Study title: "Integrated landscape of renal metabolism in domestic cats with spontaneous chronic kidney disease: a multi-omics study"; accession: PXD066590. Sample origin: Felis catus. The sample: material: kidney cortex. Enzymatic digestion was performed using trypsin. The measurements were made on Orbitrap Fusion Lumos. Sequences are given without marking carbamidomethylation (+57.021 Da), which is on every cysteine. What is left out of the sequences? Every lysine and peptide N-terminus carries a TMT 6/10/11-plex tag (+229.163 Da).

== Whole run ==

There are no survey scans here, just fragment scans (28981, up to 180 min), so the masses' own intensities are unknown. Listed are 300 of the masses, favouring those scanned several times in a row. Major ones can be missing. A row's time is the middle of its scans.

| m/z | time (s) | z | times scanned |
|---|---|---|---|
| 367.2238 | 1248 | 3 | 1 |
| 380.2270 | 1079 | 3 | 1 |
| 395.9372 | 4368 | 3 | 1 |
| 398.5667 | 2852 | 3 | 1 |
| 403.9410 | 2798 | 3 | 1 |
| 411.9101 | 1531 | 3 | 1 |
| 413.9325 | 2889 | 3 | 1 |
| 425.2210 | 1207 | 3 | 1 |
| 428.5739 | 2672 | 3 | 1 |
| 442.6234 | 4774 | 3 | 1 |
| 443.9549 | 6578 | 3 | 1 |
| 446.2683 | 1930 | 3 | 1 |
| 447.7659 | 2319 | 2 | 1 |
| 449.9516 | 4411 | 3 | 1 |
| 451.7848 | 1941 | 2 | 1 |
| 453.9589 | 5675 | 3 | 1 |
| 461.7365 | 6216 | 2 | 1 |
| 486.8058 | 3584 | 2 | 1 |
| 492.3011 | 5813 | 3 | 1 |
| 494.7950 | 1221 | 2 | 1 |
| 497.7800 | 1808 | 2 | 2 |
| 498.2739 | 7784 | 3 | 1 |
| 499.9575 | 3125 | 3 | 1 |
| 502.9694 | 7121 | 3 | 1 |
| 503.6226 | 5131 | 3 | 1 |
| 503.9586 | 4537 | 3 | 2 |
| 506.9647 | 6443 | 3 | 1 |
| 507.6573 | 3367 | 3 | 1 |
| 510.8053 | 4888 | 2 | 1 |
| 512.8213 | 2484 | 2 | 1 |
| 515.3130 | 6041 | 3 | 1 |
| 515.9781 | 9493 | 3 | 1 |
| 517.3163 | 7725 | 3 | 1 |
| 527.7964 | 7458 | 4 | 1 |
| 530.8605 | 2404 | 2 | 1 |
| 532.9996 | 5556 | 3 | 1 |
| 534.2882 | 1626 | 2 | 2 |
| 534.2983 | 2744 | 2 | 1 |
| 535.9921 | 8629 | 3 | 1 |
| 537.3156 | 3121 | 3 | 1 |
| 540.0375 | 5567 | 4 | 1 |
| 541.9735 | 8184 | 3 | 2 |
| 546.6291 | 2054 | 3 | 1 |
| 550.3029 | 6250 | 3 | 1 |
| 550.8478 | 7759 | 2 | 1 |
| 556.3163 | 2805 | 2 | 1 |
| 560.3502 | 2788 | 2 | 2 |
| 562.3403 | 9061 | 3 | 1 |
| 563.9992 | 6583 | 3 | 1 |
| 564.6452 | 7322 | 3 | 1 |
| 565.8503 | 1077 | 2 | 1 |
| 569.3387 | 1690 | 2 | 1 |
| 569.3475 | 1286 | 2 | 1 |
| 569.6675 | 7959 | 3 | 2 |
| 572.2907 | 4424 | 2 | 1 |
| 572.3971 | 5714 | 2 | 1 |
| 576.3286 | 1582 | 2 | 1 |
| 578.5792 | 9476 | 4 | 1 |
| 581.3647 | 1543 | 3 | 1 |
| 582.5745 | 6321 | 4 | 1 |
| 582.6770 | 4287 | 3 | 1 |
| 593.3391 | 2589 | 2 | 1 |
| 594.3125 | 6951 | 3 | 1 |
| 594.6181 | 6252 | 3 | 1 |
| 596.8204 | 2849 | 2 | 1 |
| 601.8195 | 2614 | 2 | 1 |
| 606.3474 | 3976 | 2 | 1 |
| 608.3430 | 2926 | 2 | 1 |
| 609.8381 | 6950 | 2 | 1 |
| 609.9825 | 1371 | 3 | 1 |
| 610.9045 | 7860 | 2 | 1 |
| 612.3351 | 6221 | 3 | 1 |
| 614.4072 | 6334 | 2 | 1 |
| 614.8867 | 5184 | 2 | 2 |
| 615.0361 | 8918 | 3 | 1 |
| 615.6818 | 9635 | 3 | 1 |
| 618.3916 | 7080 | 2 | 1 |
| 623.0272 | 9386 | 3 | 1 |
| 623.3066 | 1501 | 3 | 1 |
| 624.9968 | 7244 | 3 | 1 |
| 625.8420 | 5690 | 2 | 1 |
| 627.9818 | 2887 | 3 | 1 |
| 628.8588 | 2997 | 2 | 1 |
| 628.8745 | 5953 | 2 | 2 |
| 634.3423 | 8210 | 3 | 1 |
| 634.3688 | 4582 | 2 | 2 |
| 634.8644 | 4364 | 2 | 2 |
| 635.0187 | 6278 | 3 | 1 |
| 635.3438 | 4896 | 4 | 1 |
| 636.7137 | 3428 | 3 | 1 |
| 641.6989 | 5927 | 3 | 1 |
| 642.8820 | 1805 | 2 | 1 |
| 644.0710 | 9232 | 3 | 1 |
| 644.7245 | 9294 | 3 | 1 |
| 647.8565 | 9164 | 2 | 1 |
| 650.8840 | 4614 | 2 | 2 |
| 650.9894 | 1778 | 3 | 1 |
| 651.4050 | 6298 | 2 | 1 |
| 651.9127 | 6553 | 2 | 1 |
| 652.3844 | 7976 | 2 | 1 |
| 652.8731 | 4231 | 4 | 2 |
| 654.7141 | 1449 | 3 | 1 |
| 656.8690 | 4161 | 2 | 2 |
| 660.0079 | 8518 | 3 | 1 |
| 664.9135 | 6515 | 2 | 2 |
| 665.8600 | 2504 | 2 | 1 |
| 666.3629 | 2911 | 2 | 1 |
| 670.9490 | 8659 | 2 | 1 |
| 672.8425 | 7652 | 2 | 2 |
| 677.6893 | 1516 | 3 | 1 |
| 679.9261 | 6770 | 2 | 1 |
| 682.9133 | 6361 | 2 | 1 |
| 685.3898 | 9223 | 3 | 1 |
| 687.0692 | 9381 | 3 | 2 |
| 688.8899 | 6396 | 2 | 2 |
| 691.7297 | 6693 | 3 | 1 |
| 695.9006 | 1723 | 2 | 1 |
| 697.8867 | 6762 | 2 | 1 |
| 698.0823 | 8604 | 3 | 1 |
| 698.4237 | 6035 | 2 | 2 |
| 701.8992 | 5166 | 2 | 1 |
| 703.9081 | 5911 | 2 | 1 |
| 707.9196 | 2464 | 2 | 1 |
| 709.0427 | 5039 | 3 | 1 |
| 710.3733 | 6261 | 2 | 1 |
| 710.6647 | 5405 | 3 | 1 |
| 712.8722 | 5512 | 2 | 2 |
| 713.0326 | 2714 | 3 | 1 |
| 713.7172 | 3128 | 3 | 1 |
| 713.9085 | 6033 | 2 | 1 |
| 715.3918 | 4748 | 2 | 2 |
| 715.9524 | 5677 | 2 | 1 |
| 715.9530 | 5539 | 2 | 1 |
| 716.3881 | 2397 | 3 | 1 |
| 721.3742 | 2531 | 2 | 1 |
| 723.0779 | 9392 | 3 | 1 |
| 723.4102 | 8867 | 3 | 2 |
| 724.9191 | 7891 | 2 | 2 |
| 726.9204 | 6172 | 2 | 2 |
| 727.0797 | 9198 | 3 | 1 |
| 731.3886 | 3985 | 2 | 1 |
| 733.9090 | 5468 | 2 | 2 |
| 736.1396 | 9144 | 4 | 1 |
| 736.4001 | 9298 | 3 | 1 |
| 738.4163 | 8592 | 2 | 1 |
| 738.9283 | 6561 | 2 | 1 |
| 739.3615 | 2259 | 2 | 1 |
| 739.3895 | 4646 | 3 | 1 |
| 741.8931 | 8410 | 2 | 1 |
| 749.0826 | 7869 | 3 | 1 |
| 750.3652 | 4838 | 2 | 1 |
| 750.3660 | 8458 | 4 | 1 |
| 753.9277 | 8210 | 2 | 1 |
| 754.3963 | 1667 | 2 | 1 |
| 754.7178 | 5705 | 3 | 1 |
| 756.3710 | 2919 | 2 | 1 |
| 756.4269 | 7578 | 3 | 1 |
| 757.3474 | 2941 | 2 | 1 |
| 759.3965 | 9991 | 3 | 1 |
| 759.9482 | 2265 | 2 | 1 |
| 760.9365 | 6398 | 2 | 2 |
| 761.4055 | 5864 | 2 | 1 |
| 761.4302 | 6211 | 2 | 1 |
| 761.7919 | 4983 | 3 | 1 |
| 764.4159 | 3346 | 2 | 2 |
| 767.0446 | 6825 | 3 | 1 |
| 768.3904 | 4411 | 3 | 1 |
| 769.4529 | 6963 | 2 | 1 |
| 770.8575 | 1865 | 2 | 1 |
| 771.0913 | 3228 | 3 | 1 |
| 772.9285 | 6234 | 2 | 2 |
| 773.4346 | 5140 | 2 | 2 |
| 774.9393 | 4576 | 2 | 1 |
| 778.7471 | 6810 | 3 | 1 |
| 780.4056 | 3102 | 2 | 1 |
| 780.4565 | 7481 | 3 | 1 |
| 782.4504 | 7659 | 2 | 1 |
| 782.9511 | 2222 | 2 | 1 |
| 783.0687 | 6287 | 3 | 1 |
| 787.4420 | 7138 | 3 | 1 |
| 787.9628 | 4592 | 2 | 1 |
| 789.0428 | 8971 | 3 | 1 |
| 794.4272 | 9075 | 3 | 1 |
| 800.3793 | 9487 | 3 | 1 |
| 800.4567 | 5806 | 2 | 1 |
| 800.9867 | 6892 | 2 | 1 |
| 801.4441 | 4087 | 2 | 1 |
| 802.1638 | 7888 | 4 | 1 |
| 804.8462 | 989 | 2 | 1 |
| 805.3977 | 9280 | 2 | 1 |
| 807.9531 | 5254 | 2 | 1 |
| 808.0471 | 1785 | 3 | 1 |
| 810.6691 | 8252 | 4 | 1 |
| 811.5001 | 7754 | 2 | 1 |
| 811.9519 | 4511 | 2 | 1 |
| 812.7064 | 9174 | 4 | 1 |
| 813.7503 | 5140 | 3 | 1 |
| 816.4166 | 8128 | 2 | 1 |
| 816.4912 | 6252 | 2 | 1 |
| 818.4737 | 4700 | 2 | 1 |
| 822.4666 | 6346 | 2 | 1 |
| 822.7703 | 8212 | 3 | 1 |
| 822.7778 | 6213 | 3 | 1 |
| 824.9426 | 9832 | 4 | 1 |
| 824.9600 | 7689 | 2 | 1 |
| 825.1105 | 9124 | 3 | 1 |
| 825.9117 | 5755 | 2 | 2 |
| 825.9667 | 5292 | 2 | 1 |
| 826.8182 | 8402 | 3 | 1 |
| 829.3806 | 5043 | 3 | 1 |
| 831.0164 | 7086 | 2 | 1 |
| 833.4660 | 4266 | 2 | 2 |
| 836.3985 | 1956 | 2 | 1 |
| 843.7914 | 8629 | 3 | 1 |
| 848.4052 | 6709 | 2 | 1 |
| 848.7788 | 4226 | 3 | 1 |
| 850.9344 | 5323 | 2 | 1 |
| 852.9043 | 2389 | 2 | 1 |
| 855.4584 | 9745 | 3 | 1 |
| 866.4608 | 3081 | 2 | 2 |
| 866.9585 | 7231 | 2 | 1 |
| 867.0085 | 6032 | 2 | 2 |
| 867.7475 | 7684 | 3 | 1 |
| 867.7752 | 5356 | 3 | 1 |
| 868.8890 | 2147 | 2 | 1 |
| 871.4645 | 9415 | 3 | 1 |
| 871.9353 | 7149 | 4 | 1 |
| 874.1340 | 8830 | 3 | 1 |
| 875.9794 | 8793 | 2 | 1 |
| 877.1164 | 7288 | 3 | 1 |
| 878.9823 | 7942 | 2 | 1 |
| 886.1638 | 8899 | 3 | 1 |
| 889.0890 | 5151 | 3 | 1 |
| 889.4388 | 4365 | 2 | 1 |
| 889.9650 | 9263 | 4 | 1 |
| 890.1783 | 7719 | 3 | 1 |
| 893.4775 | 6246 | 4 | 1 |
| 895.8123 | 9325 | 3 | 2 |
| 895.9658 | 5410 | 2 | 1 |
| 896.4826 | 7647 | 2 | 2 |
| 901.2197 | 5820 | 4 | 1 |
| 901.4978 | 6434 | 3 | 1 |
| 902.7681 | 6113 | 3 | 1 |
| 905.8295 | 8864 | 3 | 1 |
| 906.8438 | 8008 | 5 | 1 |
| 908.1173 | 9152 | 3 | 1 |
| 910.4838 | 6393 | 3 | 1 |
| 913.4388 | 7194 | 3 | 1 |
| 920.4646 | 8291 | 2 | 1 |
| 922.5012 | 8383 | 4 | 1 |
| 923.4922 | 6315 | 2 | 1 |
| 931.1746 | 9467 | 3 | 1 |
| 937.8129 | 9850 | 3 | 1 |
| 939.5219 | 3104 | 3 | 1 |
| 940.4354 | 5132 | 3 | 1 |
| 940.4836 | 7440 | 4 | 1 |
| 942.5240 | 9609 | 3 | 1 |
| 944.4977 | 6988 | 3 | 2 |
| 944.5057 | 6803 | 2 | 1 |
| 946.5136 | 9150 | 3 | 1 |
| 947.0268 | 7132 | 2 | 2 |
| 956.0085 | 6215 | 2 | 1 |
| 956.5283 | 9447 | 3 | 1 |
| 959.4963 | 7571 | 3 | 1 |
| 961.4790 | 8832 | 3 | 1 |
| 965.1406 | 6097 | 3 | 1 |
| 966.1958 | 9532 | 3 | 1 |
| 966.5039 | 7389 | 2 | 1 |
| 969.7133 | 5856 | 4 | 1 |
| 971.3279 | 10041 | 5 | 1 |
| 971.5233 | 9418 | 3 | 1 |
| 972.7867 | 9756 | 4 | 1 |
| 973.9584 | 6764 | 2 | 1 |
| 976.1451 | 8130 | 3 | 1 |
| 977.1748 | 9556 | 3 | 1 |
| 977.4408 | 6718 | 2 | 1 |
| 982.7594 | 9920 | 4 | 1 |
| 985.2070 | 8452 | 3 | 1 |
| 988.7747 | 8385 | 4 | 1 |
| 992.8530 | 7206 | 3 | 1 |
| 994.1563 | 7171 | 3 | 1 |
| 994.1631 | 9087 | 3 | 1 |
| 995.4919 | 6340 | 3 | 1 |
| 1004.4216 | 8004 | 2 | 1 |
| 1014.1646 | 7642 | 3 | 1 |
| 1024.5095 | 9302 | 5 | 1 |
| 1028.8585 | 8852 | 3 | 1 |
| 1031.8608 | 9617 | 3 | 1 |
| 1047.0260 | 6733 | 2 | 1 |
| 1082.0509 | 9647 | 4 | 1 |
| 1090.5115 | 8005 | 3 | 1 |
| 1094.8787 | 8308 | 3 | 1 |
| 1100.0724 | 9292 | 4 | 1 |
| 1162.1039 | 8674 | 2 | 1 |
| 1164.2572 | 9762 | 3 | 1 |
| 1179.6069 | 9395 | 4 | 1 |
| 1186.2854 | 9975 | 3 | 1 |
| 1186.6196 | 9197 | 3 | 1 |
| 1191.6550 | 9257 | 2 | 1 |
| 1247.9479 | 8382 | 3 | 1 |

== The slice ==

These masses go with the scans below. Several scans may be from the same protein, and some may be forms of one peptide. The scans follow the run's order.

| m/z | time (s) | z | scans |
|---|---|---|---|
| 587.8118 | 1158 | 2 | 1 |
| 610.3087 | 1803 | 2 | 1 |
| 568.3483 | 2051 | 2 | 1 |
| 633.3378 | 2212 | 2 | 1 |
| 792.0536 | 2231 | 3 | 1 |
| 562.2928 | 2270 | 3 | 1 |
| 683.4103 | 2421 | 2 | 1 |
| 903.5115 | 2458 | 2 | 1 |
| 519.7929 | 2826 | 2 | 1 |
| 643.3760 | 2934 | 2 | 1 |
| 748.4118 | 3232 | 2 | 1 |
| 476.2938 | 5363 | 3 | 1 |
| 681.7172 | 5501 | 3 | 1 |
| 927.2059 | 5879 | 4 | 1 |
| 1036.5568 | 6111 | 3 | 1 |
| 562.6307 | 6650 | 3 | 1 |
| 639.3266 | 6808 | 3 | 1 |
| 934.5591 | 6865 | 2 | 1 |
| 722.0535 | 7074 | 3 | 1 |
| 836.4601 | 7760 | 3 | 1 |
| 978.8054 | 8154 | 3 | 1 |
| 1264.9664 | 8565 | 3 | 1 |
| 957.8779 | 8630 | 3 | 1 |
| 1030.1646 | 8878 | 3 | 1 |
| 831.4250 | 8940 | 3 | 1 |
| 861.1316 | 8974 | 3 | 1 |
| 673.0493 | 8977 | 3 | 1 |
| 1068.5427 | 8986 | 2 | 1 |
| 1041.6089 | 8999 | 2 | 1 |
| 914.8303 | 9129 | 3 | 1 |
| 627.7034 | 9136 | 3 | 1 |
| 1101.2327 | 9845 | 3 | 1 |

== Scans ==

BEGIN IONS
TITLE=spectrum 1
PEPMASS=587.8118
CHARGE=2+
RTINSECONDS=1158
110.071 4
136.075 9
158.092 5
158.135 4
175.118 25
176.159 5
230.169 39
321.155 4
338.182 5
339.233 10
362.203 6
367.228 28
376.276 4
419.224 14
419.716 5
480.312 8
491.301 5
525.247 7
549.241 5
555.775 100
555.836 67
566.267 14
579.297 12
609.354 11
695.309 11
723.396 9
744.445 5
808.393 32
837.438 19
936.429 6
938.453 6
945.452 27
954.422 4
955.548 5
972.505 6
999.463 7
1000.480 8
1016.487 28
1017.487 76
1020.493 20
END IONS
Fragment ions: {"intact tag": 230.169, "y6": 808.393, "b1": 367.228, "y1": 175.118, "b5": 837.438, "y4": 566.267, "b5 2+": 419.224, "prec-NH3 2+": 579.297, "b3": 609.354, "y5": 695.309, "a1": 339.233, "immonium Y": 136.075, "b4": 723.396, "b2": 480.312, "b4 2+": 362.203, "y1-NH3": 158.092, "y4-NH3": 549.241, "y2": 338.182, "y2-NH3": 321.155, "immonium H": 110.071}
Proposed peptides: {"HLENNYR": "99%"}
From: Lysophosphatidylglycerol acyltransferase 1 (LPGAT1, A0ABI7W739)

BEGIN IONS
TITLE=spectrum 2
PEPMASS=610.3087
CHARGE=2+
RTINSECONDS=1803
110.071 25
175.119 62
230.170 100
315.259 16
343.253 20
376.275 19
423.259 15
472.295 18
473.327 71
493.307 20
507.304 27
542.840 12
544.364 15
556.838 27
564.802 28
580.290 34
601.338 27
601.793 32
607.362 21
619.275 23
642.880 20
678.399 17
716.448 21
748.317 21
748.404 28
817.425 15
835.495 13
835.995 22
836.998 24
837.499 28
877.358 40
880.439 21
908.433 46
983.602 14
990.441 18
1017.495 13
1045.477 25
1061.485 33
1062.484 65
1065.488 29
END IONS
Fragment ions: {"intact tag": 230.170, "y1": 175.119, "b5": 908.433, "y6": 877.358, "prec-NH3 2+": 601.793, "b4": 748.404, "b3": 601.338, "immonium H": 110.071, "y4": 619.275, "y5": 748.317, "a5": 880.439, "b1": 343.253, "b2": 472.295, "a1": 315.259}
Proposed peptides: {"IEEFCHR": "99%"}
From: Protein disulfide-isomerase (P4HB, A0ABI7YP54)

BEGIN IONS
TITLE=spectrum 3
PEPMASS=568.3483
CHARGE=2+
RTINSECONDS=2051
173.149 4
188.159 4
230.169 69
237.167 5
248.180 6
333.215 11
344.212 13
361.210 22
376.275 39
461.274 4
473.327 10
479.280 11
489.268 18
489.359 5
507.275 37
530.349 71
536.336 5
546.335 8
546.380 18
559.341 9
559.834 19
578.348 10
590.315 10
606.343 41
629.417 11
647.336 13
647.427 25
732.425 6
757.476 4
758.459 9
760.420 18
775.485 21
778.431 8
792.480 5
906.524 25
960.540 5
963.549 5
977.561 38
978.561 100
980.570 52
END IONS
Fragment ions: none
Proposed peptides: unknown

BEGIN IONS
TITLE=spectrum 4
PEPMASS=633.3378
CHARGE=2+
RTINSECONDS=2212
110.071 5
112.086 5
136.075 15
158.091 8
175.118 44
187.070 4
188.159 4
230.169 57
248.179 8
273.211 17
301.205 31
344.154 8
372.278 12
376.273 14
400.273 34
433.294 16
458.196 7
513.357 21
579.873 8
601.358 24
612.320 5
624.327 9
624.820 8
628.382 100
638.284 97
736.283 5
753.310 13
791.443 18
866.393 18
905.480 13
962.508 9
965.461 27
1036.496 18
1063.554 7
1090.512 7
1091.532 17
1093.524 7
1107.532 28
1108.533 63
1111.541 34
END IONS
Fragment ions: {"b4": 628.382, "y5": 638.284, "intact tag": 230.169, "y1": 175.118, "b2": 400.273, "b1": 301.205, "y8": 965.461, "b3": 513.357, "y7": 866.393, "b5": 791.443, "a1": 273.211, "immonium Y": 136.075, "b6": 905.480, "y6": 753.310, "a2": 372.278, "b7": 962.508, "prec-H2O 2+": 624.327, "prec-NH3 2+": 624.820, "y3-NH3": 344.154, "y1-NH3": 158.091, "y4-NH3": 458.196, "immonium R-NH3": 112.086, "y6-NH3": 736.283, "int GE": 187.070}
Proposed peptides: {"AVIDYNGER": "99%"}
From: Protein disulfide-isomerase (P4HB, A0ABI7YP54)

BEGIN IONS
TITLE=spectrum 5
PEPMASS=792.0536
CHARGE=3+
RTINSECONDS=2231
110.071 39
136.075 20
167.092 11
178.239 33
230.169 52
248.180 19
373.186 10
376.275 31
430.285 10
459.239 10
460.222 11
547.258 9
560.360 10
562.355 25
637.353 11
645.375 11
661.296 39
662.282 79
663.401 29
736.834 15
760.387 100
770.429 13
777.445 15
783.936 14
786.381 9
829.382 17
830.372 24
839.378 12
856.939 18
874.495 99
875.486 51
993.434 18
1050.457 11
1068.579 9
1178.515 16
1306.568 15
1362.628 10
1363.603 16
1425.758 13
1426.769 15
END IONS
Fragment ions: {"y5": 874.495, "b4": 662.282, "intact tag": 230.169, "immonium H": 110.071, "y1": 376.275, "y3": 663.401, "y2": 562.355, "b6": 830.372, "immonium Y": 136.075, "y13 2+": 856.939, "b7": 993.434, "b9": 1178.515, "b11": 1363.603, "y4": 777.445, "b10": 1306.568, "b2": 460.222, "b8": 1050.457, "prec-NH3 3+": 786.381, "y7": 1068.579, "b3": 547.258}
Proposed peptides: {"N[Deamidated]DSDPAYGQQGHPNTWK": "95%"}
From: LIM zinc-binding domain-containing protein (LPP, A0ABI8AAJ6)

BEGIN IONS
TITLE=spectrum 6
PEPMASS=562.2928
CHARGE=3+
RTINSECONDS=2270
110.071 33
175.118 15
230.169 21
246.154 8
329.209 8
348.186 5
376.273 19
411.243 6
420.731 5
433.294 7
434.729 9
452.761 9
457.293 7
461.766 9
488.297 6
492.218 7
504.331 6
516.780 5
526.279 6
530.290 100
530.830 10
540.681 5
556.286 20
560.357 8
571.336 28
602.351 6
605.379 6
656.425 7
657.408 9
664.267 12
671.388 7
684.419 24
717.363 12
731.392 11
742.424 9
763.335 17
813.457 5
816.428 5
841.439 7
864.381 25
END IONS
Fragment ions: {"immonium H": 110.071, "b3": 571.336, "y7": 864.381, "b4": 684.419, "intact tag": 230.169, "prec-H2O 3+": 556.286, "y6": 763.335, "y1": 175.118, "y5": 664.267, "b6 2+": 461.766, "b6-H2O 2+": 452.761, "y2": 246.154, "y8-H2O 2+": 492.218, "a4": 656.425, "b2": 457.293, "b5 2+": 411.243}
Proposed peptides: {"NLNLHTVCEEAR": "99%"}
From: Lipoyl synthase, mitochondrial (LIAS, A0ABI7YHY5)

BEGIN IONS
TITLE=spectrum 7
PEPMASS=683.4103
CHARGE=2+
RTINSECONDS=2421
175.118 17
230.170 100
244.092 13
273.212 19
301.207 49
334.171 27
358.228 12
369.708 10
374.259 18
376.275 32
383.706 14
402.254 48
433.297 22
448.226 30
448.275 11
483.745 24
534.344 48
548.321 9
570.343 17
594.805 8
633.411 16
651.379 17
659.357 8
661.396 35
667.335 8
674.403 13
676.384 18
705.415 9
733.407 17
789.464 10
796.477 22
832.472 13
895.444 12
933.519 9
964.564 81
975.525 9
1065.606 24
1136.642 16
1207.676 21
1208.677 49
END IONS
Fragment ions: {"intact tag": 230.170, "y7": 964.564, "b1": 301.207, "y3": 534.344, "b2": 402.254, "y1": 376.275, "y8": 1065.606, "y2": 433.297, "y5": 796.477, "a1": 273.212, "a2": 374.259, "b5": 733.407, "b4": 570.343, "y4": 633.411, "b6": 832.472, "prec-H2O 2+": 674.403, "a5": 705.415, "b7": 933.519}
Proposed peptides: {"ATPAYVTGK": "99%"}
From: V-type proton ATPase subunit a (ATP6V0A4, A0ABI7WKZ2)

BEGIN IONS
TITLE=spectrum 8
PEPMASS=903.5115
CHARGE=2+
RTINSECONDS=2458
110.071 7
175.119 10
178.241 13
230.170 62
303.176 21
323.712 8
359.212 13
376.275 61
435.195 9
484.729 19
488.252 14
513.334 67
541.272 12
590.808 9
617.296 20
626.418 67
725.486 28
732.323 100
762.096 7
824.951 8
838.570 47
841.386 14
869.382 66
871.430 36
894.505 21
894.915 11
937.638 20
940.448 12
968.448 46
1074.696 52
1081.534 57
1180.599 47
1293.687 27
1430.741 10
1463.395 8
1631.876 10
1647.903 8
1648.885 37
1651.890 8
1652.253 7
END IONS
Fragment ions: {"b4": 732.323, "y3": 626.418, "y2": 513.334, "b5": 869.382, "intact tag": 230.170, "y1": 376.275, "b7": 1081.534, "y7": 1074.696, "b8": 1180.599, "y5": 838.570, "b6": 968.448, "y4": 725.486, "b9": 1293.687, "prec-H2O 2+": 894.505, "y6": 937.638, "b3": 617.296, "b6 2+": 484.729, "a5": 841.386, "b2": 488.252, "b1": 359.212, "b7 2+": 541.272, "b10": 1430.741, "b5 2+": 435.195, "b8 2+": 590.808, "immonium H": 110.071}
Proposed peptides: {"EEEDHVLVLHK": "99%"}
From: Protein disulfide-isomerase (P4HB, A0ABI7YP54)

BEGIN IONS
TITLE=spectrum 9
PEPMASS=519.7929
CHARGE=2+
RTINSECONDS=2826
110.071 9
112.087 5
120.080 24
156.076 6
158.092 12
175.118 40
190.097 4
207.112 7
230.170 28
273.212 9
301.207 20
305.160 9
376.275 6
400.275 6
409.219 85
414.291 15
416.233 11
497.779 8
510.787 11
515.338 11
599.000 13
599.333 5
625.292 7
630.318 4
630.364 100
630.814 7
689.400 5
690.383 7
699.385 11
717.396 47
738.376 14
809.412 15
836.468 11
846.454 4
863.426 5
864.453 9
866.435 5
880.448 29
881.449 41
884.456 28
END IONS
Fragment ions: {"b4": 630.364, "y3": 409.219, "b5": 717.396, "y1": 175.118, "intact tag": 230.170, "immonium F": 120.080, "b1": 301.207, "b2": 414.291, "y6": 738.376, "y1-NH3": 158.092, "b5-H2O": 699.385, "prec-H2O 2+": 510.787, "b3": 515.338, "a1": 273.212, "y2-NH3": 305.160, "y5": 625.292, "a5": 689.400, "immonium R-NH3": 112.087, "b6-H2O": 846.454}
Proposed peptides: {"ALTDSFR": "99%"}
From: EF-hand domain-containing protein (SRI, A0ABI7WBZ3)

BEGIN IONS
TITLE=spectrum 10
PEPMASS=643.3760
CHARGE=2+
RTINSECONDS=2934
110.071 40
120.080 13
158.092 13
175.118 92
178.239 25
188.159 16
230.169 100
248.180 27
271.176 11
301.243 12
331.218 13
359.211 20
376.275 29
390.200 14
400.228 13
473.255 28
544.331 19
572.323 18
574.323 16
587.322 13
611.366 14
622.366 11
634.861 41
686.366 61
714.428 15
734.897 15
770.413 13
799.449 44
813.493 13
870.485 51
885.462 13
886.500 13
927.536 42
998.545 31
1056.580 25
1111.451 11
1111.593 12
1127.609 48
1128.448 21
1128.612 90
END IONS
Fragment ions: {"intact tag": 230.169, "y1": 175.118, "b4": 686.366, "b6": 870.485, "b5": 799.449, "y8": 927.536, "prec-NH3 2+": 634.861, "b7": 998.545, "b2": 473.255, "b1": 359.211, "a3": 544.331, "b3": 572.323, "y6": 714.428, "y7": 813.493, "y1-NH3": 158.092, "a1": 331.218, "y2-NH3": 271.176}
Proposed peptides: {"ENVNLAQIR": "99%"}
From: Coatomer subunit delta (ARCN1, A0ABI8ACA0)

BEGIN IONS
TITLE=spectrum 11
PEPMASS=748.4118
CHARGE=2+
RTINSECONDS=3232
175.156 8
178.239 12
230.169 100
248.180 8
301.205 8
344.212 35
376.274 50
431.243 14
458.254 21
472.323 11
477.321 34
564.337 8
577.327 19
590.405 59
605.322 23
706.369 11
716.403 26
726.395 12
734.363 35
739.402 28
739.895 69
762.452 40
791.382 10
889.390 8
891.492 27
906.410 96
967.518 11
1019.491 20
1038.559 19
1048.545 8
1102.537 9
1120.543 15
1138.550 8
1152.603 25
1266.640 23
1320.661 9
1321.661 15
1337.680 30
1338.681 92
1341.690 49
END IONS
Fragment ions: {"intact tag": 230.169, "b6": 906.410, "prec-NH3 2+": 739.895, "y3": 590.405, "y1": 376.274, "y5": 762.452, "b1": 344.212, "b4": 734.363, "y2": 477.321, "prec-H2O 2+": 739.402, "y6": 891.492, "y8": 1152.603, "b3": 605.322, "b2": 458.254, "b7": 1019.491, "a3": 577.327, "y7": 1038.559, "b8": 1120.543, "a4": 706.369, "b5": 791.382, "b8-H2O": 1102.537, "b6-NH3": 889.390}
Proposed peptides: {"NNFEGDITK": "99%"}
From: Protein disulfide-isomerase (P4HB, A0ABI7YP54)

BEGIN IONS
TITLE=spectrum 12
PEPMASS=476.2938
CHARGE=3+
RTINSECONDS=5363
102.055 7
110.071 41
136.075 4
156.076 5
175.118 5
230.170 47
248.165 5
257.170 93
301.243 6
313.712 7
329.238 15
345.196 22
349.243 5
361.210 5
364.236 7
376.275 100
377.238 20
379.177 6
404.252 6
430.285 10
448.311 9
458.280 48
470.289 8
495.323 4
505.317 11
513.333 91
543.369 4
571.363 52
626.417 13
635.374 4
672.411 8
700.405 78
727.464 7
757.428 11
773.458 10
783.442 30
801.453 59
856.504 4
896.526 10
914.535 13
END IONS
Fragment ions: {"y1": 376.275, "y2 2+": 257.170, "y2": 513.333, "b4": 700.405, "b5": 801.453, "b3": 571.363, "b2": 458.280, "intact tag": 230.170, "immonium H": 110.071, "b5-H2O": 783.442, "b1": 345.196, "y3": 626.417, "b6": 914.535, "b6-H2O": 896.526, "a2": 430.285, "a5": 773.458, "a4": 672.411, "prec-H2O 3+": 470.289, "y4": 727.464, "immonium E": 102.055, "y3 2+": 313.712, "y4 2+": 364.236, "y2-H2O": 495.323, "a3": 543.369, "y5": 856.504}
Proposed peptides: {"DILETLHK": "99%"}
From: phytanoyl-CoA dioxygenase (PHYH, A0ABI7XLN2)

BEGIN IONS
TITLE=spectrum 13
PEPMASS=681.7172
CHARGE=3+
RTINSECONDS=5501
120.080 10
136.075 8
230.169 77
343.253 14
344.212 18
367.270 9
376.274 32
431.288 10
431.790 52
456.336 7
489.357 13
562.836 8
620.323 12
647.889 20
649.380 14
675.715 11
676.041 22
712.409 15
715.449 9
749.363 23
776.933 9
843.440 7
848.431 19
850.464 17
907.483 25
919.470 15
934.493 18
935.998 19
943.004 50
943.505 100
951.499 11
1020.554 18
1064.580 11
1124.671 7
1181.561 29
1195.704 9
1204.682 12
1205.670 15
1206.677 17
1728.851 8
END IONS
Fragment ions: {"intact tag": 230.169, "y3 2+": 431.790, "y1": 376.274, "b8": 1181.561, "b4": 749.363, "prec-NH3 3+": 676.041, "y7 2+": 647.889, "b5": 848.431, "b1": 344.212, "y10 2+": 850.464, "b6": 919.470, "y8 2+": 712.409, "b3": 620.323, "prec-H2O 3+": 675.715, "immonium F": 120.080, "y9 2+": 776.933, "y6": 1195.704, "y2 2+": 367.270, "y5 2+": 562.836, "y5": 1124.671}
Proposed peptides: {"NFEEVAFDEKK": "99%"}
From: Protein disulfide-isomerase (P4HB, A0ABI7YP54)

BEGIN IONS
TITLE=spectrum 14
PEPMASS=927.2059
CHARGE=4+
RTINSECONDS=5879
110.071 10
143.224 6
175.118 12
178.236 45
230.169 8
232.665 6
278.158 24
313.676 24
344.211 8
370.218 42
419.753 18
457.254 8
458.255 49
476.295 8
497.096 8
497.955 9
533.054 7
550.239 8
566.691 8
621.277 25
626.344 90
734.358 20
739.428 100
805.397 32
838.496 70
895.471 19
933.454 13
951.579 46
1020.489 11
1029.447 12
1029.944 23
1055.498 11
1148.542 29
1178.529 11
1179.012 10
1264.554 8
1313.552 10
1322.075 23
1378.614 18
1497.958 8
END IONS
Fragment ions: {"b5": 739.428, "b4": 626.344, "b6": 838.496, "b2": 458.255, "b7": 951.579, "y7": 805.397, "y11": 1148.542, "y5": 621.277, "y18 2+ iso1": 1029.944, "y6": 734.358, "y8": 933.454, "y1": 175.118, "y18 2+": 1029.447, "y21 2+": 1178.529, "y9": 1020.489, "immonium H": 110.071, "intact tag": 230.169, "y4": 550.239, "b1": 344.211}
Proposed peptides: {"NNPAIVIIGNN[Deamidated]GQIHYDHQNDGASQALASCQR": "45%", "NNPAIVIIGNNGQIHYDHQN[Deamidated]DGASQALASCQR": "35%", "NNPAIVIIGN[Deamidated]NGQIHYDHQNDGASQALASCQR": "5%", "something else": "15%"}
Positional isomers that this scan does not fully resolve.
From: L-type lectin-like domain-containing protein (LMAN1, A0ABI7XWC2), if the peptide is right

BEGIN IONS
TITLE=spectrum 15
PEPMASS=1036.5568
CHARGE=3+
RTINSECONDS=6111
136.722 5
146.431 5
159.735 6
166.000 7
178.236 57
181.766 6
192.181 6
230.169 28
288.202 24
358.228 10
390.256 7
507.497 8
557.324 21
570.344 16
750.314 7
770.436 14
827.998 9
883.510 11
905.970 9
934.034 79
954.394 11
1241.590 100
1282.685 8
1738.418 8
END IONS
Fragment ions: {"y12": 1241.590, "b13 2+": 934.034, "intact tag": 230.169, "y2": 288.202, "b3": 557.324, "int DKP": 570.344, "b5": 770.436, "b6": 883.510, "b1": 358.228, "b11 2+": 827.998, "y15 2+": 905.970}
Proposed peptides: {"QAQVNLTVVDKPDPPAGTPCASDIR": "90%"}
From: Myosin light chain kinase, smooth muscle (MYLK, A0ABI7XTJ0)

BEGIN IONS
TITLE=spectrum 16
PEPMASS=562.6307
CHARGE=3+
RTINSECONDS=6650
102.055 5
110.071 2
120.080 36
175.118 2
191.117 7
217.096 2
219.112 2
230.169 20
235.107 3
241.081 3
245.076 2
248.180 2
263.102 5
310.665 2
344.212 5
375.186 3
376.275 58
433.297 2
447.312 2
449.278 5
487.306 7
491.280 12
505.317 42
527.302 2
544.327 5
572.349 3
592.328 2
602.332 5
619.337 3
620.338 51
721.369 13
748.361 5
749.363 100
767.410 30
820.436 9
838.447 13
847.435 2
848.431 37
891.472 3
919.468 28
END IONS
Against scan 13, the neutral mass is about 357.26 Da lighter. Recurring here: scan 13's b1, b4, b5, b6 and y1. Shifted by that mass: that scan's y5 to 767.410 (y4 here), y6 to 838.447 (y5 here).
Fragment ions: {"b4": 749.363, "y1": 376.275, "y3": 620.338, "y2": 505.317, "b5": 848.431, "immonium F": 120.080, "y4": 767.410, "b6": 919.468, "intact tag": 230.169, "a4": 721.369, "y5": 838.447, "b2": 491.280, "y5-H2O": 820.436, "y2-H2O": 487.306, "int AF-CO": 191.117, "immonium E": 102.055, "int FD": 263.102, "b1": 344.212, "y3-H2O": 602.332, "int FD-CO": 235.107, "a6": 891.472, "int AF": 219.112, "int DE": 245.076, "a3": 592.328}
Proposed peptides: {"NFEEVAFDEK": "99%"}
From: Protein disulfide-isomerase (P4HB, A0ABI7YP54)

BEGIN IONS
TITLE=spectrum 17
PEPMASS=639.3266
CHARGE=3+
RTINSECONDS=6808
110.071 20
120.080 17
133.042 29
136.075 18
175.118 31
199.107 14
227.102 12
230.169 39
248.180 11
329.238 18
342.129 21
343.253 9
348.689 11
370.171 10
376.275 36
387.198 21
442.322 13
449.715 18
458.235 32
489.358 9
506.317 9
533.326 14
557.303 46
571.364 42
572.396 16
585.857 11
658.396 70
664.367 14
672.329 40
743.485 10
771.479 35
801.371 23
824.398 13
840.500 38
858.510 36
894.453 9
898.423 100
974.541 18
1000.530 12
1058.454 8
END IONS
Fragment ions: {"y8": 898.423, "b4": 658.396, "y5": 557.303, "b3": 571.364, "y6": 672.329, "intact tag": 230.169, "b6-H2O": 840.500, "b6": 858.510, "b5": 771.479, "y4": 458.235, "y1": 175.118, "immonium C(cam)": 133.042, "y7": 801.371, "y3": 387.198, "int PED": 342.129, "y8 2+": 449.715, "b1": 329.238, "int PE-CO": 199.107, "b2": 442.322, "int PE": 227.102, "b7-H2O": 1000.530, "y3-NH3": 370.171, "a5": 743.485, "y9": 1058.454}
Proposed peptides: {"VLESLSCPEDVAPDR": "99%"}
From: Hexose-6-phosphate dehydrogenase/glucose 1-dehydrogenase (H6PD, A0ABI8AH70)

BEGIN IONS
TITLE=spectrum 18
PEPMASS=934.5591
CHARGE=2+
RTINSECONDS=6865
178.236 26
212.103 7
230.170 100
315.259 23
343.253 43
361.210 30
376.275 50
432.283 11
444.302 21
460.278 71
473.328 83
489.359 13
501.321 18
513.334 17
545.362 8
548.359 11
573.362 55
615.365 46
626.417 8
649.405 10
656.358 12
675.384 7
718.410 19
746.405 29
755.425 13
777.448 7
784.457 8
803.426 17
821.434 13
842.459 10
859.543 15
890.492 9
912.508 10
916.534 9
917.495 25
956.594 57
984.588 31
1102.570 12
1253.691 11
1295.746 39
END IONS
Fragment ions: {"intact tag": 230.170, "b2": 460.278, "y7": 956.594, "b3": 573.362, "y1": 376.275, "y10": 1295.746, "b1": 361.210, "y6": 859.543, "y3": 548.359, "a2": 432.283, "y4": 649.405, "b6": 912.508, "b5": 784.457, "a3": 545.362}
Proposed peptides: {"MVIPNQPPLTATK": "99%"}
From: LIM zinc-binding domain-containing protein (LPP, A0ABI8AAJ6)
Probably co-isolated: GGPGSAVSPYPSFNPSSDVAALHK (3+), giving y2 513.334, y3 626.417, b6 656.358, b7 755.425, b8 842.459, b10 1102.570

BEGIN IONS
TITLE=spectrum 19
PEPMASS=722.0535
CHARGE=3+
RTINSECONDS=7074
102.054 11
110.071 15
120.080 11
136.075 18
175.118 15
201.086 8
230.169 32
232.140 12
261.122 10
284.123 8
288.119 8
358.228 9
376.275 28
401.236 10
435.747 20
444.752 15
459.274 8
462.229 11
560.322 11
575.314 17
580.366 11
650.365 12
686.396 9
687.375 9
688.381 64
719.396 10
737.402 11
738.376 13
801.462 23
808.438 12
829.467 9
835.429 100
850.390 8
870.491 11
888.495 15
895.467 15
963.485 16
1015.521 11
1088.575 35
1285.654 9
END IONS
Fragment ions: {"y7": 835.429, "b4": 688.381, "b8": 1088.575, "intact tag": 230.169, "b5": 801.462, "immonium Y": 136.075, "y5": 575.314, "y8": 963.485, "b6": 888.495, "y1": 175.118, "y6": 738.376, "y2": 232.140, "b3": 560.322, "b6-H2O": 870.491, "y4": 462.229, "immonium E": 102.054, "int PY": 261.122, "b1": 358.228, "int AE": 201.086, "b2": 459.274, "int SAE": 288.119}
Proposed peptides: {"QTTQISAELQPYITEGR": "99%"}
From: Oxidoreductase NAD-binding domain-containing protein 1 (OXNAD1, A0ABI8A210)

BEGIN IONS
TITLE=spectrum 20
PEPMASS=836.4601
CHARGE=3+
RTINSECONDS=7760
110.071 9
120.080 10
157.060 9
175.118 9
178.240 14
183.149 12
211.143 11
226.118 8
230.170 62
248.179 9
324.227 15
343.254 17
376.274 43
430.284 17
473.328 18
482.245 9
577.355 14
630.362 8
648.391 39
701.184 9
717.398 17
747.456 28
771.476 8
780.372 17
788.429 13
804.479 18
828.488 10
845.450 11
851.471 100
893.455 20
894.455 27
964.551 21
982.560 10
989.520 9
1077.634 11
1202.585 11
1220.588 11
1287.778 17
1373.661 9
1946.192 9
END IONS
Fragment ions: {"y9": 851.471, "intact tag": 230.170, "y10": 964.551, "a3": 473.328, "y13": 1287.778, "b5": 717.398, "int PIL": 324.227, "b6": 788.429, "b12": 1220.588, "y11": 1077.634, "b12-H2O": 1202.585, "b7": 845.450, "y1": 175.118, "b4": 630.362}
Proposed peptides: {"ASLESAGGSGSSPILLPTPAVGGPR": "90%"}
From: Rhotekin (RTKN, A0ABI7YGN7)

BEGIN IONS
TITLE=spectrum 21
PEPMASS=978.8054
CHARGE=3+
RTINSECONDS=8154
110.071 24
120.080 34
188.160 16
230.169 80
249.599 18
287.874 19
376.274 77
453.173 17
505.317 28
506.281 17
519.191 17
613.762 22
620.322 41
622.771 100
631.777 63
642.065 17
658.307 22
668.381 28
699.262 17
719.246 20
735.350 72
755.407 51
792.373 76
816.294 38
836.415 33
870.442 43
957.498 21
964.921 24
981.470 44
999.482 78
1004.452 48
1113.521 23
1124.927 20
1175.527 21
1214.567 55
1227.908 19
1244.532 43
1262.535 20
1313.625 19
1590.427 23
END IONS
Fragment ions: {"intact tag": 230.169, "y6": 999.482, "y1": 376.274, "b5": 792.373, "b4": 735.350, "y8": 1214.567, "y4": 755.407, "b7": 1004.452, "y6-H2O": 981.470, "y5": 870.442, "b10-H2O": 1244.532, "b3": 620.322, "immonium F": 120.080, "y2": 505.317, "y3": 668.381, "y7": 1113.521, "b9": 1175.527, "b10": 1262.535, "y9": 1313.625, "b2": 506.281}
Proposed peptides: {"EFNN[Deamidated]GPDGNSVFLVTNEDSYEK": "99%"}
From: Solute carrier family 16 member 4 (SLC16A4, A0ABI7ZGA7)

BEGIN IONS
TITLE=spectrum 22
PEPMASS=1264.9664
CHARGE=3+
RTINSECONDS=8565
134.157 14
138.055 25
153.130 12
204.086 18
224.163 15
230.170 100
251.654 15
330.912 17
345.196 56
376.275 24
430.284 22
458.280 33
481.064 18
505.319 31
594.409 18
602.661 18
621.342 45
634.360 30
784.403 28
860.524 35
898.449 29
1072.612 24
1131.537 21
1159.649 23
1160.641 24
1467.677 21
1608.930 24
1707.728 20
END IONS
Fragment ions: {"intact tag": 230.170, "b1": 345.196, "b3": 621.342, "y5": 860.524, "b2": 458.280, "y2": 505.319, "y3": 634.360, "b5": 898.449, "b4": 784.403, "y7": 1072.612, "y1": 376.275, "y8": 1159.649, "a2": 430.284}
Proposed peptides: {"DIYYNNMEEVCGGEKPYLSPDILEEK": "90%"}
From: GB1/RHD3-type G domain-containing protein (ATL3, A0ABI8AGF4)

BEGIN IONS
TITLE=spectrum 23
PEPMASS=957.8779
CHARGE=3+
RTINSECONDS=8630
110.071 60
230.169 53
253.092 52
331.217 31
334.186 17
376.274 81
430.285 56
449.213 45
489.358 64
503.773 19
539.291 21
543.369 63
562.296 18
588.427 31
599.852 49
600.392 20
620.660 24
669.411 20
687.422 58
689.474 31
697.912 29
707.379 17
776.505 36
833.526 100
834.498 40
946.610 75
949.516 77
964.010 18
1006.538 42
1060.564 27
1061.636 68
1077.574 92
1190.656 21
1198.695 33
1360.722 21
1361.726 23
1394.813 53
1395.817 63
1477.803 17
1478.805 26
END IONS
Fragment ions: {"y6": 833.526, "b9": 1077.574, "y1": 376.274, "b7": 949.516, "y7": 946.610, "y8": 1061.636, "y2": 489.358, "b3": 543.369, "y11 iso1": 1395.817, "immonium H": 110.071, "b5": 687.422, "b2": 430.285, "y11": 1394.813, "intact tag": 230.169, "int HD": 253.092, "y9 2+": 599.852, "int PVHD": 449.213, "b8": 1006.538, "y5": 776.505, "y9": 1198.695, "y3": 588.427, "y4": 689.474, "b1": 331.217, "y11 2+": 697.912, "b13 iso1": 1478.805, "b12-H2O iso1": 1361.726, "b10": 1190.656, "b12-H2O": 1360.722, "b5-H2O": 669.411, "b4": 600.392, "int PVHDL": 562.296, "b13": 1477.803, "int PVH": 334.186}
Proposed peptides: {"TVIGSFN[Deamidated]GALSTVPVHDLGSTVIK": "99%"}
From: Acetyl-CoA acetyltransferase 2 (HMGCLL1, A0ABI7Z4M2)

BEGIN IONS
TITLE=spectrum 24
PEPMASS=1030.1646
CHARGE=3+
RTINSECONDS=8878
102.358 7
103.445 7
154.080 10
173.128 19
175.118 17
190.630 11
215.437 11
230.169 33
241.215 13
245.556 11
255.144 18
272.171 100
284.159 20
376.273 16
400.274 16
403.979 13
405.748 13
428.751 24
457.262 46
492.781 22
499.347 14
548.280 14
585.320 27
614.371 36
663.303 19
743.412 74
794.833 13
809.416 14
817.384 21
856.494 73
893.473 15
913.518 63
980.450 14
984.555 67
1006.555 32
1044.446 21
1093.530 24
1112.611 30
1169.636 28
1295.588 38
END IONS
Fragment ions: {"y2": 272.171, "b5": 743.412, "b6": 856.494, "b8": 984.555, "b7": 913.518, "y23 2+": 1295.588, "b4": 614.371, "intact tag": 230.169, "b9": 1112.611, "b10": 1169.636, "y9-CH4SO": 1093.530, "y7-CH4SO": 817.384, "y8": 1044.446, "y5": 663.303, "y2-NH3": 255.144, "y1": 175.118, "b2": 400.274, "b3": 499.347, "y8-CH4SO": 980.450, "y4": 548.280}
Proposed peptides: {"VAVDELGAQGCTVTVSDLYAM[Oxidation]DFEPR": "99%"}
From: N-ribosyldihydronicotinamide:quinone dehydrogenase 2 (NQO2, A0ABI7XSZ0)

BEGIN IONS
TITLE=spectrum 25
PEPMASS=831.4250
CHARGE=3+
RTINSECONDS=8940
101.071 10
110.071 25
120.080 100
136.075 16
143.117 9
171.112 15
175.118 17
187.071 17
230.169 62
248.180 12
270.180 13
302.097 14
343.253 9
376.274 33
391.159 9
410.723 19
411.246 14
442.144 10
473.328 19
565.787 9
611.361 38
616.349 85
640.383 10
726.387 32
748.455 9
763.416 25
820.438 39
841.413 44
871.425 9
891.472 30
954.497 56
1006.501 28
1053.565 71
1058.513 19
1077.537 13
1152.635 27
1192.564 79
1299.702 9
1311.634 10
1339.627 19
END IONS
Fragment ions: {"immonium F": 120.080, "b4": 616.349, "b10": 1192.564, "y9": 1053.565, "intact tag": 230.169, "y8": 954.497, "y7": 841.413, "b6": 820.438, "y5": 611.361, "y6": 726.387, "b7": 891.472, "b8": 1006.501, "y10": 1152.635, "immonium H": 110.071, "b5": 763.416, "b11": 1339.627, "a3": 473.328, "y1": 175.118, "int AD": 187.071, "int DAD": 302.097, "y3": 411.246, "b9": 1077.537, "a11": 1311.634, "int DFGA": 391.159, "y11": 1299.702}
Proposed peptides: {"GTLDFGADADFVVLDDSLHVR picked at isotope +1": "99%"}
From: N-acetylglucosamine-6-phosphate deacetylase (GTPBP3, A0ABI7WKQ7)

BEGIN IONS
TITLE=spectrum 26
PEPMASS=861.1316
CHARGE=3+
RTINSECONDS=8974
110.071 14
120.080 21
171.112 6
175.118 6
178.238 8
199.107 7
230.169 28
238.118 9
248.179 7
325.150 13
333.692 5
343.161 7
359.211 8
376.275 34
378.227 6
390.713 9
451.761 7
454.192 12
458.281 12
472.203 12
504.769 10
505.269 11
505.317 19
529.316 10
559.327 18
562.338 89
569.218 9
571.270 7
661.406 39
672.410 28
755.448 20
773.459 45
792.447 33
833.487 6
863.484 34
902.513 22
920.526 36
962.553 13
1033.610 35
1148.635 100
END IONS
Fragment ions: {"b8": 1148.635, "y3": 562.338, "b5": 773.459, "y4": 661.406, "b6": 920.526, "b7": 1033.610, "y6": 863.484, "y1": 376.275, "y5": 792.447, "b4": 672.410, "intact tag": 230.169, "b6-H2O": 902.513, "immonium F": 120.080, "b5-H2O": 755.448, "y2": 505.317, "b3": 559.327, "y7": 962.553, "b2": 458.281, "int PTGSE": 472.203, "b1": 359.211, "int PT": 199.107, "int PTGS": 343.161, "int PTGSEV": 571.270, "int VA": 171.112}
Proposed peptides: {"EVTITFIDPTGSEVAMVGEK": "99%"}
From: Anaphylatoxin-like domain-containing protein (A0ABI7X0R5)

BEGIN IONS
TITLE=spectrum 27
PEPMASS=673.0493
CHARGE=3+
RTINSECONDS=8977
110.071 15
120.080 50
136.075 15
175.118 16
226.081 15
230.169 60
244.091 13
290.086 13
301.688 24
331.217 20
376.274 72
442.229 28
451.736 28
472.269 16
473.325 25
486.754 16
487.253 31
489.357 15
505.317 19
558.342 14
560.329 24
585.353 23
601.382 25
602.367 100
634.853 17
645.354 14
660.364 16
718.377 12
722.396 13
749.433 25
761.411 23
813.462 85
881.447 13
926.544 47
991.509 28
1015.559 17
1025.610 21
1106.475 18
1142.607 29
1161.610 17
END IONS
Fragment ions: {"y3": 602.367, "b5": 813.462, "y1": 376.274, "intact tag": 230.169, "immonium F": 120.080, "b6": 926.544, "int DLVN": 442.229, "y4": 749.433, "y3 2+": 301.688, "b3": 585.353, "b7": 1025.610, "y2": 505.317, "b2": 472.269, "int NE-H2O": 226.081, "int NE": 244.091}
Proposed peptides: {"QNILDLVNEFPEK": "99%"}
From: Oxidoreductase NAD-binding domain-containing protein 1 (OXNAD1, A0ABI8A210)

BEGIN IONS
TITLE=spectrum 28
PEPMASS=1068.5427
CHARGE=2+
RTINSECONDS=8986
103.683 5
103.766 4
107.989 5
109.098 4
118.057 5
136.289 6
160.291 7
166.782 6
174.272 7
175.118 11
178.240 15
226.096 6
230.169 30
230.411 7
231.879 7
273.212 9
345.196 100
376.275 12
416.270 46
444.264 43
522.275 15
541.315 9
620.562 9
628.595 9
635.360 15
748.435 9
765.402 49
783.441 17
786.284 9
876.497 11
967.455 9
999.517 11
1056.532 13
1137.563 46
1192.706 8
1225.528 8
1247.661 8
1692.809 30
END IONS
Fragment ions: {"b1": 345.196, "y5": 765.402, "y9": 1137.563, "a2": 416.270, "b2": 444.264, "intact tag": 230.169, "y14": 1692.809, "b5": 783.441, "b8": 1056.532, "y1": 175.118, "b7": 999.517, "b3": 541.315, "y7": 967.455}
Proposed peptides: {"DVPLETDGLSDWLYQR": "99%"}
From: Lysophosphatidylglycerol acyltransferase 1 (LPGAT1, A0ABI7W739)

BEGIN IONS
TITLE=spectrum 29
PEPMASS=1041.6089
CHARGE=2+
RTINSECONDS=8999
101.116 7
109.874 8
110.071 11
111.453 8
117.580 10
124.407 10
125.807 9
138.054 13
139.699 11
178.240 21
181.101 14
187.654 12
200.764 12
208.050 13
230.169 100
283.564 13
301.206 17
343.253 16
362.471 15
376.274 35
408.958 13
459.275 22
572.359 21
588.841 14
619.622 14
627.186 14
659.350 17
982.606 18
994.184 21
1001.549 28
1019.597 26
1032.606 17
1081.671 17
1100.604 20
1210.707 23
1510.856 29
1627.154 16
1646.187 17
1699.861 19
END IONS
Fragment ions: {"intact tag": 230.169, "y15": 1510.856, "b8": 1001.549, "y12": 1210.707, "b3": 459.275, "b4": 572.359, "b9": 1100.604, "y10": 982.606, "b1": 301.206, "prec-H2O 2+": 1032.606, "y11": 1081.671}
Proposed peptides: {"AGTLTAQEVGAALTPLLAR": "90%"}
From: Epiplakin 1 (EPPK1, A0ABI7VST6)

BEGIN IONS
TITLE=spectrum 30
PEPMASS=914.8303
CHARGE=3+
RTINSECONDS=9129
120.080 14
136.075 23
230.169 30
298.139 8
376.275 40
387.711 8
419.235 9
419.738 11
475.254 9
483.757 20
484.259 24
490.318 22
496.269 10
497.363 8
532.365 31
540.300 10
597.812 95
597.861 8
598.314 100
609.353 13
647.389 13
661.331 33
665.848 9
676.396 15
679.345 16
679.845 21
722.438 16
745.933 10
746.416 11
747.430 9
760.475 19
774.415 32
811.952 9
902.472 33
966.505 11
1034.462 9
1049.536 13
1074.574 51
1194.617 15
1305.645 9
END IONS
Fragment ions: {"b8 2+ iso1": 598.314, "b8 2+": 597.812, "y7": 1074.574, "y1": 376.275, "intact tag": 230.169, "b6 2+ iso1": 484.259, "immonium Y": 136.075, "y2": 490.318, "b9 2+ iso1": 679.845, "b6 2+": 483.757, "b4": 722.438, "b9 2+": 679.345, "b8": 1194.617, "y3": 676.396, "b3": 609.353, "b6": 966.505, "b2": 496.269, "b7 2+": 540.300, "y4": 747.430, "b5 2+": 419.235}
Proposed peptides: {"EHLIDELDYVLVPTEAWNK": "99%"}
From: Ubiquitin carboxyl-terminal hydrolase (USP4, A0ABI7ZS86)

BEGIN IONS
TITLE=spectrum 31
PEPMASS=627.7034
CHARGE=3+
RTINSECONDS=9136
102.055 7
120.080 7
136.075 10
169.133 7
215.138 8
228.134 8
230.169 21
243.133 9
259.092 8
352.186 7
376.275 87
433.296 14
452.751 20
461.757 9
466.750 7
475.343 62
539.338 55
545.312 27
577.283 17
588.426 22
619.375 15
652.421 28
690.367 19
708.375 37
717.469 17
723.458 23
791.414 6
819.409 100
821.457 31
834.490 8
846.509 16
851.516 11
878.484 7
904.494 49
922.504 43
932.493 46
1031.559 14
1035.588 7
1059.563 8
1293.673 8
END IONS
Fragment ions: {"y1": 376.275, "y2": 475.343, "b6-H2O": 904.494, "b6": 922.504, "b4": 708.375, "b5": 821.457, "b3": 545.312, "y3": 588.426, "intact tag": 230.169, "b4-H2O": 690.367, "y4": 717.469, "y5": 846.509, "immonium Y": 136.075, "int IE": 243.133, "int EE": 259.092, "b9": 1293.673, "int LT": 215.138, "immonium E": 102.055, "b7": 1035.588}
Proposed peptides: {"LSDYLTIEELVK": "99%"}
From: Alpha-L-fucosidase (FUCA2, A0ABI7WXS8)

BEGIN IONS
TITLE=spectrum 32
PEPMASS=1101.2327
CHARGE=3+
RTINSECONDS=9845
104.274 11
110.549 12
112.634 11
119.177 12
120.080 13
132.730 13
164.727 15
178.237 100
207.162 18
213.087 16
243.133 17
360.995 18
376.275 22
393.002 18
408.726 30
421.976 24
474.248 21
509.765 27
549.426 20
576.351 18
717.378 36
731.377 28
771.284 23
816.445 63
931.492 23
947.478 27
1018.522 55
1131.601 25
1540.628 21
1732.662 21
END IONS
Fragment ions: {"b6": 816.445, "b8": 1018.522, "b5": 717.378, "y7": 731.377, "b7": 947.478, "b9": 1131.601, "y9": 931.492}
Proposed peptides: {"MGVEAVMALLEGTPDTPACVVSLSGNQAVR": "60%", "something else": "40%"}
From: ATP-dependent 6-phosphofructokinase (PFKM, A0ABI8AH60), if the peptide is right

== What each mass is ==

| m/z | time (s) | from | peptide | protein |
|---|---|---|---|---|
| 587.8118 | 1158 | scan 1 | HLENNYR | LPGAT1 |
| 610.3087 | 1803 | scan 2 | IEEFCHR | P4HB |
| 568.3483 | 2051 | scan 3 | unassigned | - |
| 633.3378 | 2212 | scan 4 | AVIDYNGER | P4HB |
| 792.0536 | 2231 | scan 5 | N[Deamidated]DSDPAYGQQGHPNTWK | LPP |
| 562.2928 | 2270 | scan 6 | NLNLHTVCEEAR | LIAS |
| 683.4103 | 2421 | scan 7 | ATPAYVTGK | ATP6V0A4 |
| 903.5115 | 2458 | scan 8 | EEEDHVLVLHK | P4HB |
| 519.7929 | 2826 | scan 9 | ALTDSFR | SRI |
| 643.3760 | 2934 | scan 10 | ENVNLAQIR | ARCN1 |
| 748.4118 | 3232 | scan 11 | NNFEGDITK | P4HB |
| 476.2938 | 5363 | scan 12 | DILETLHK | PHYH |
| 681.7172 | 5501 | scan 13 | NFEEVAFDEKK | P4HB |
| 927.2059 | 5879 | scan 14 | NNPAIVIIGNN[Deamidated]GQIHYDHQNDGASQALASCQR (only a guess) | LMAN1, if the peptide is right |
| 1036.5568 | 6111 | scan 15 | QAQVNLTVVDKPDPPAGTPCASDIR | MYLK |
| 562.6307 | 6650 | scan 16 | NFEEVAFDEK | P4HB |
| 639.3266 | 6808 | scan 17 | VLESLSCPEDVAPDR | H6PD |
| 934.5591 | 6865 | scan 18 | MVIPNQPPLTATK | LPP |
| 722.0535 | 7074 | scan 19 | QTTQISAELQPYITEGR | OXNAD1 |
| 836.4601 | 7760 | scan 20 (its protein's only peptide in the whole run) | ASLESAGGSGSSPILLPTPAVGGPR | RTKN (rests on one peptide) |
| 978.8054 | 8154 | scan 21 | EFNN[Deamidated]GPDGNSVFLVTNEDSYEK | SLC16A4 |
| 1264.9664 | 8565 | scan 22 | DIYYNNMEEVCGGEKPYLSPDILEEK | ATL3 |
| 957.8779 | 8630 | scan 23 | TVIGSFN[Deamidated]GALSTVPVHDLGSTVIK | HMGCLL1 |
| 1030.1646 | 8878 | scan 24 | VAVDELGAQGCTVTVSDLYAM[Oxidation]DFEPR | NQO2 |
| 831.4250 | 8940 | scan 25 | GTLDFGADADFVVLDDSLHVR picked at isotope +1 | GTPBP3 |
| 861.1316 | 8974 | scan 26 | EVTITFIDPTGSEVAMVGEK | Anaphylatoxin-like domain-containing protein (A0ABI7X0R5) |
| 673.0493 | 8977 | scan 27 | QNILDLVNEFPEK | OXNAD1 |
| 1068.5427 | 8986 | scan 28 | DVPLETDGLSDWLYQR | LPGAT1 |
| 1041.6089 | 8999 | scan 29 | AGTLTAQEVGAALTPLLAR | EPPK1 |
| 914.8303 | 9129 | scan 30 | EHLIDELDYVLVPTEAWNK | USP4 |
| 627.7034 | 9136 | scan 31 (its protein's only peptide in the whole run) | LSDYLTIEELVK | FUCA2 (rests on one peptide) |
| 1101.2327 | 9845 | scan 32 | MGVEAVMALLEGTPDTPACVVSLSGNQAVR (uncertain) | PFKM, if the peptide is right |

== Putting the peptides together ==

- Scans 1 and 28: 2 peptides of Lysophosphatidylglycerol acyltransferase 1 (LPGAT1, A0ABI7W739). These scans cover residues 251-257 and 376-391 of its 455 residues.
- Scans 2, 4, 8, 11, 13 and 16: 6 peptides of Protein disulfide-isomerase (P4HB, A0ABI7YP54). These scans cover residues 23-33, 216-224, 341-347, 378-388 and 455-463 of its 510 residues.
- Scans 5 and 18: 2 peptides of LIM zinc-binding domain-containing protein (LPP, A0ABI8AAJ6). These scans cover residues 187-199 and 336-352 of its 637 residues.
- Scans 19 and 27: 2 peptides of Oxidoreductase NAD-binding domain-containing protein 1 (OXNAD1, A0ABI8A210). These scans cover residues 260-272 and 282-298 of its 346 residues.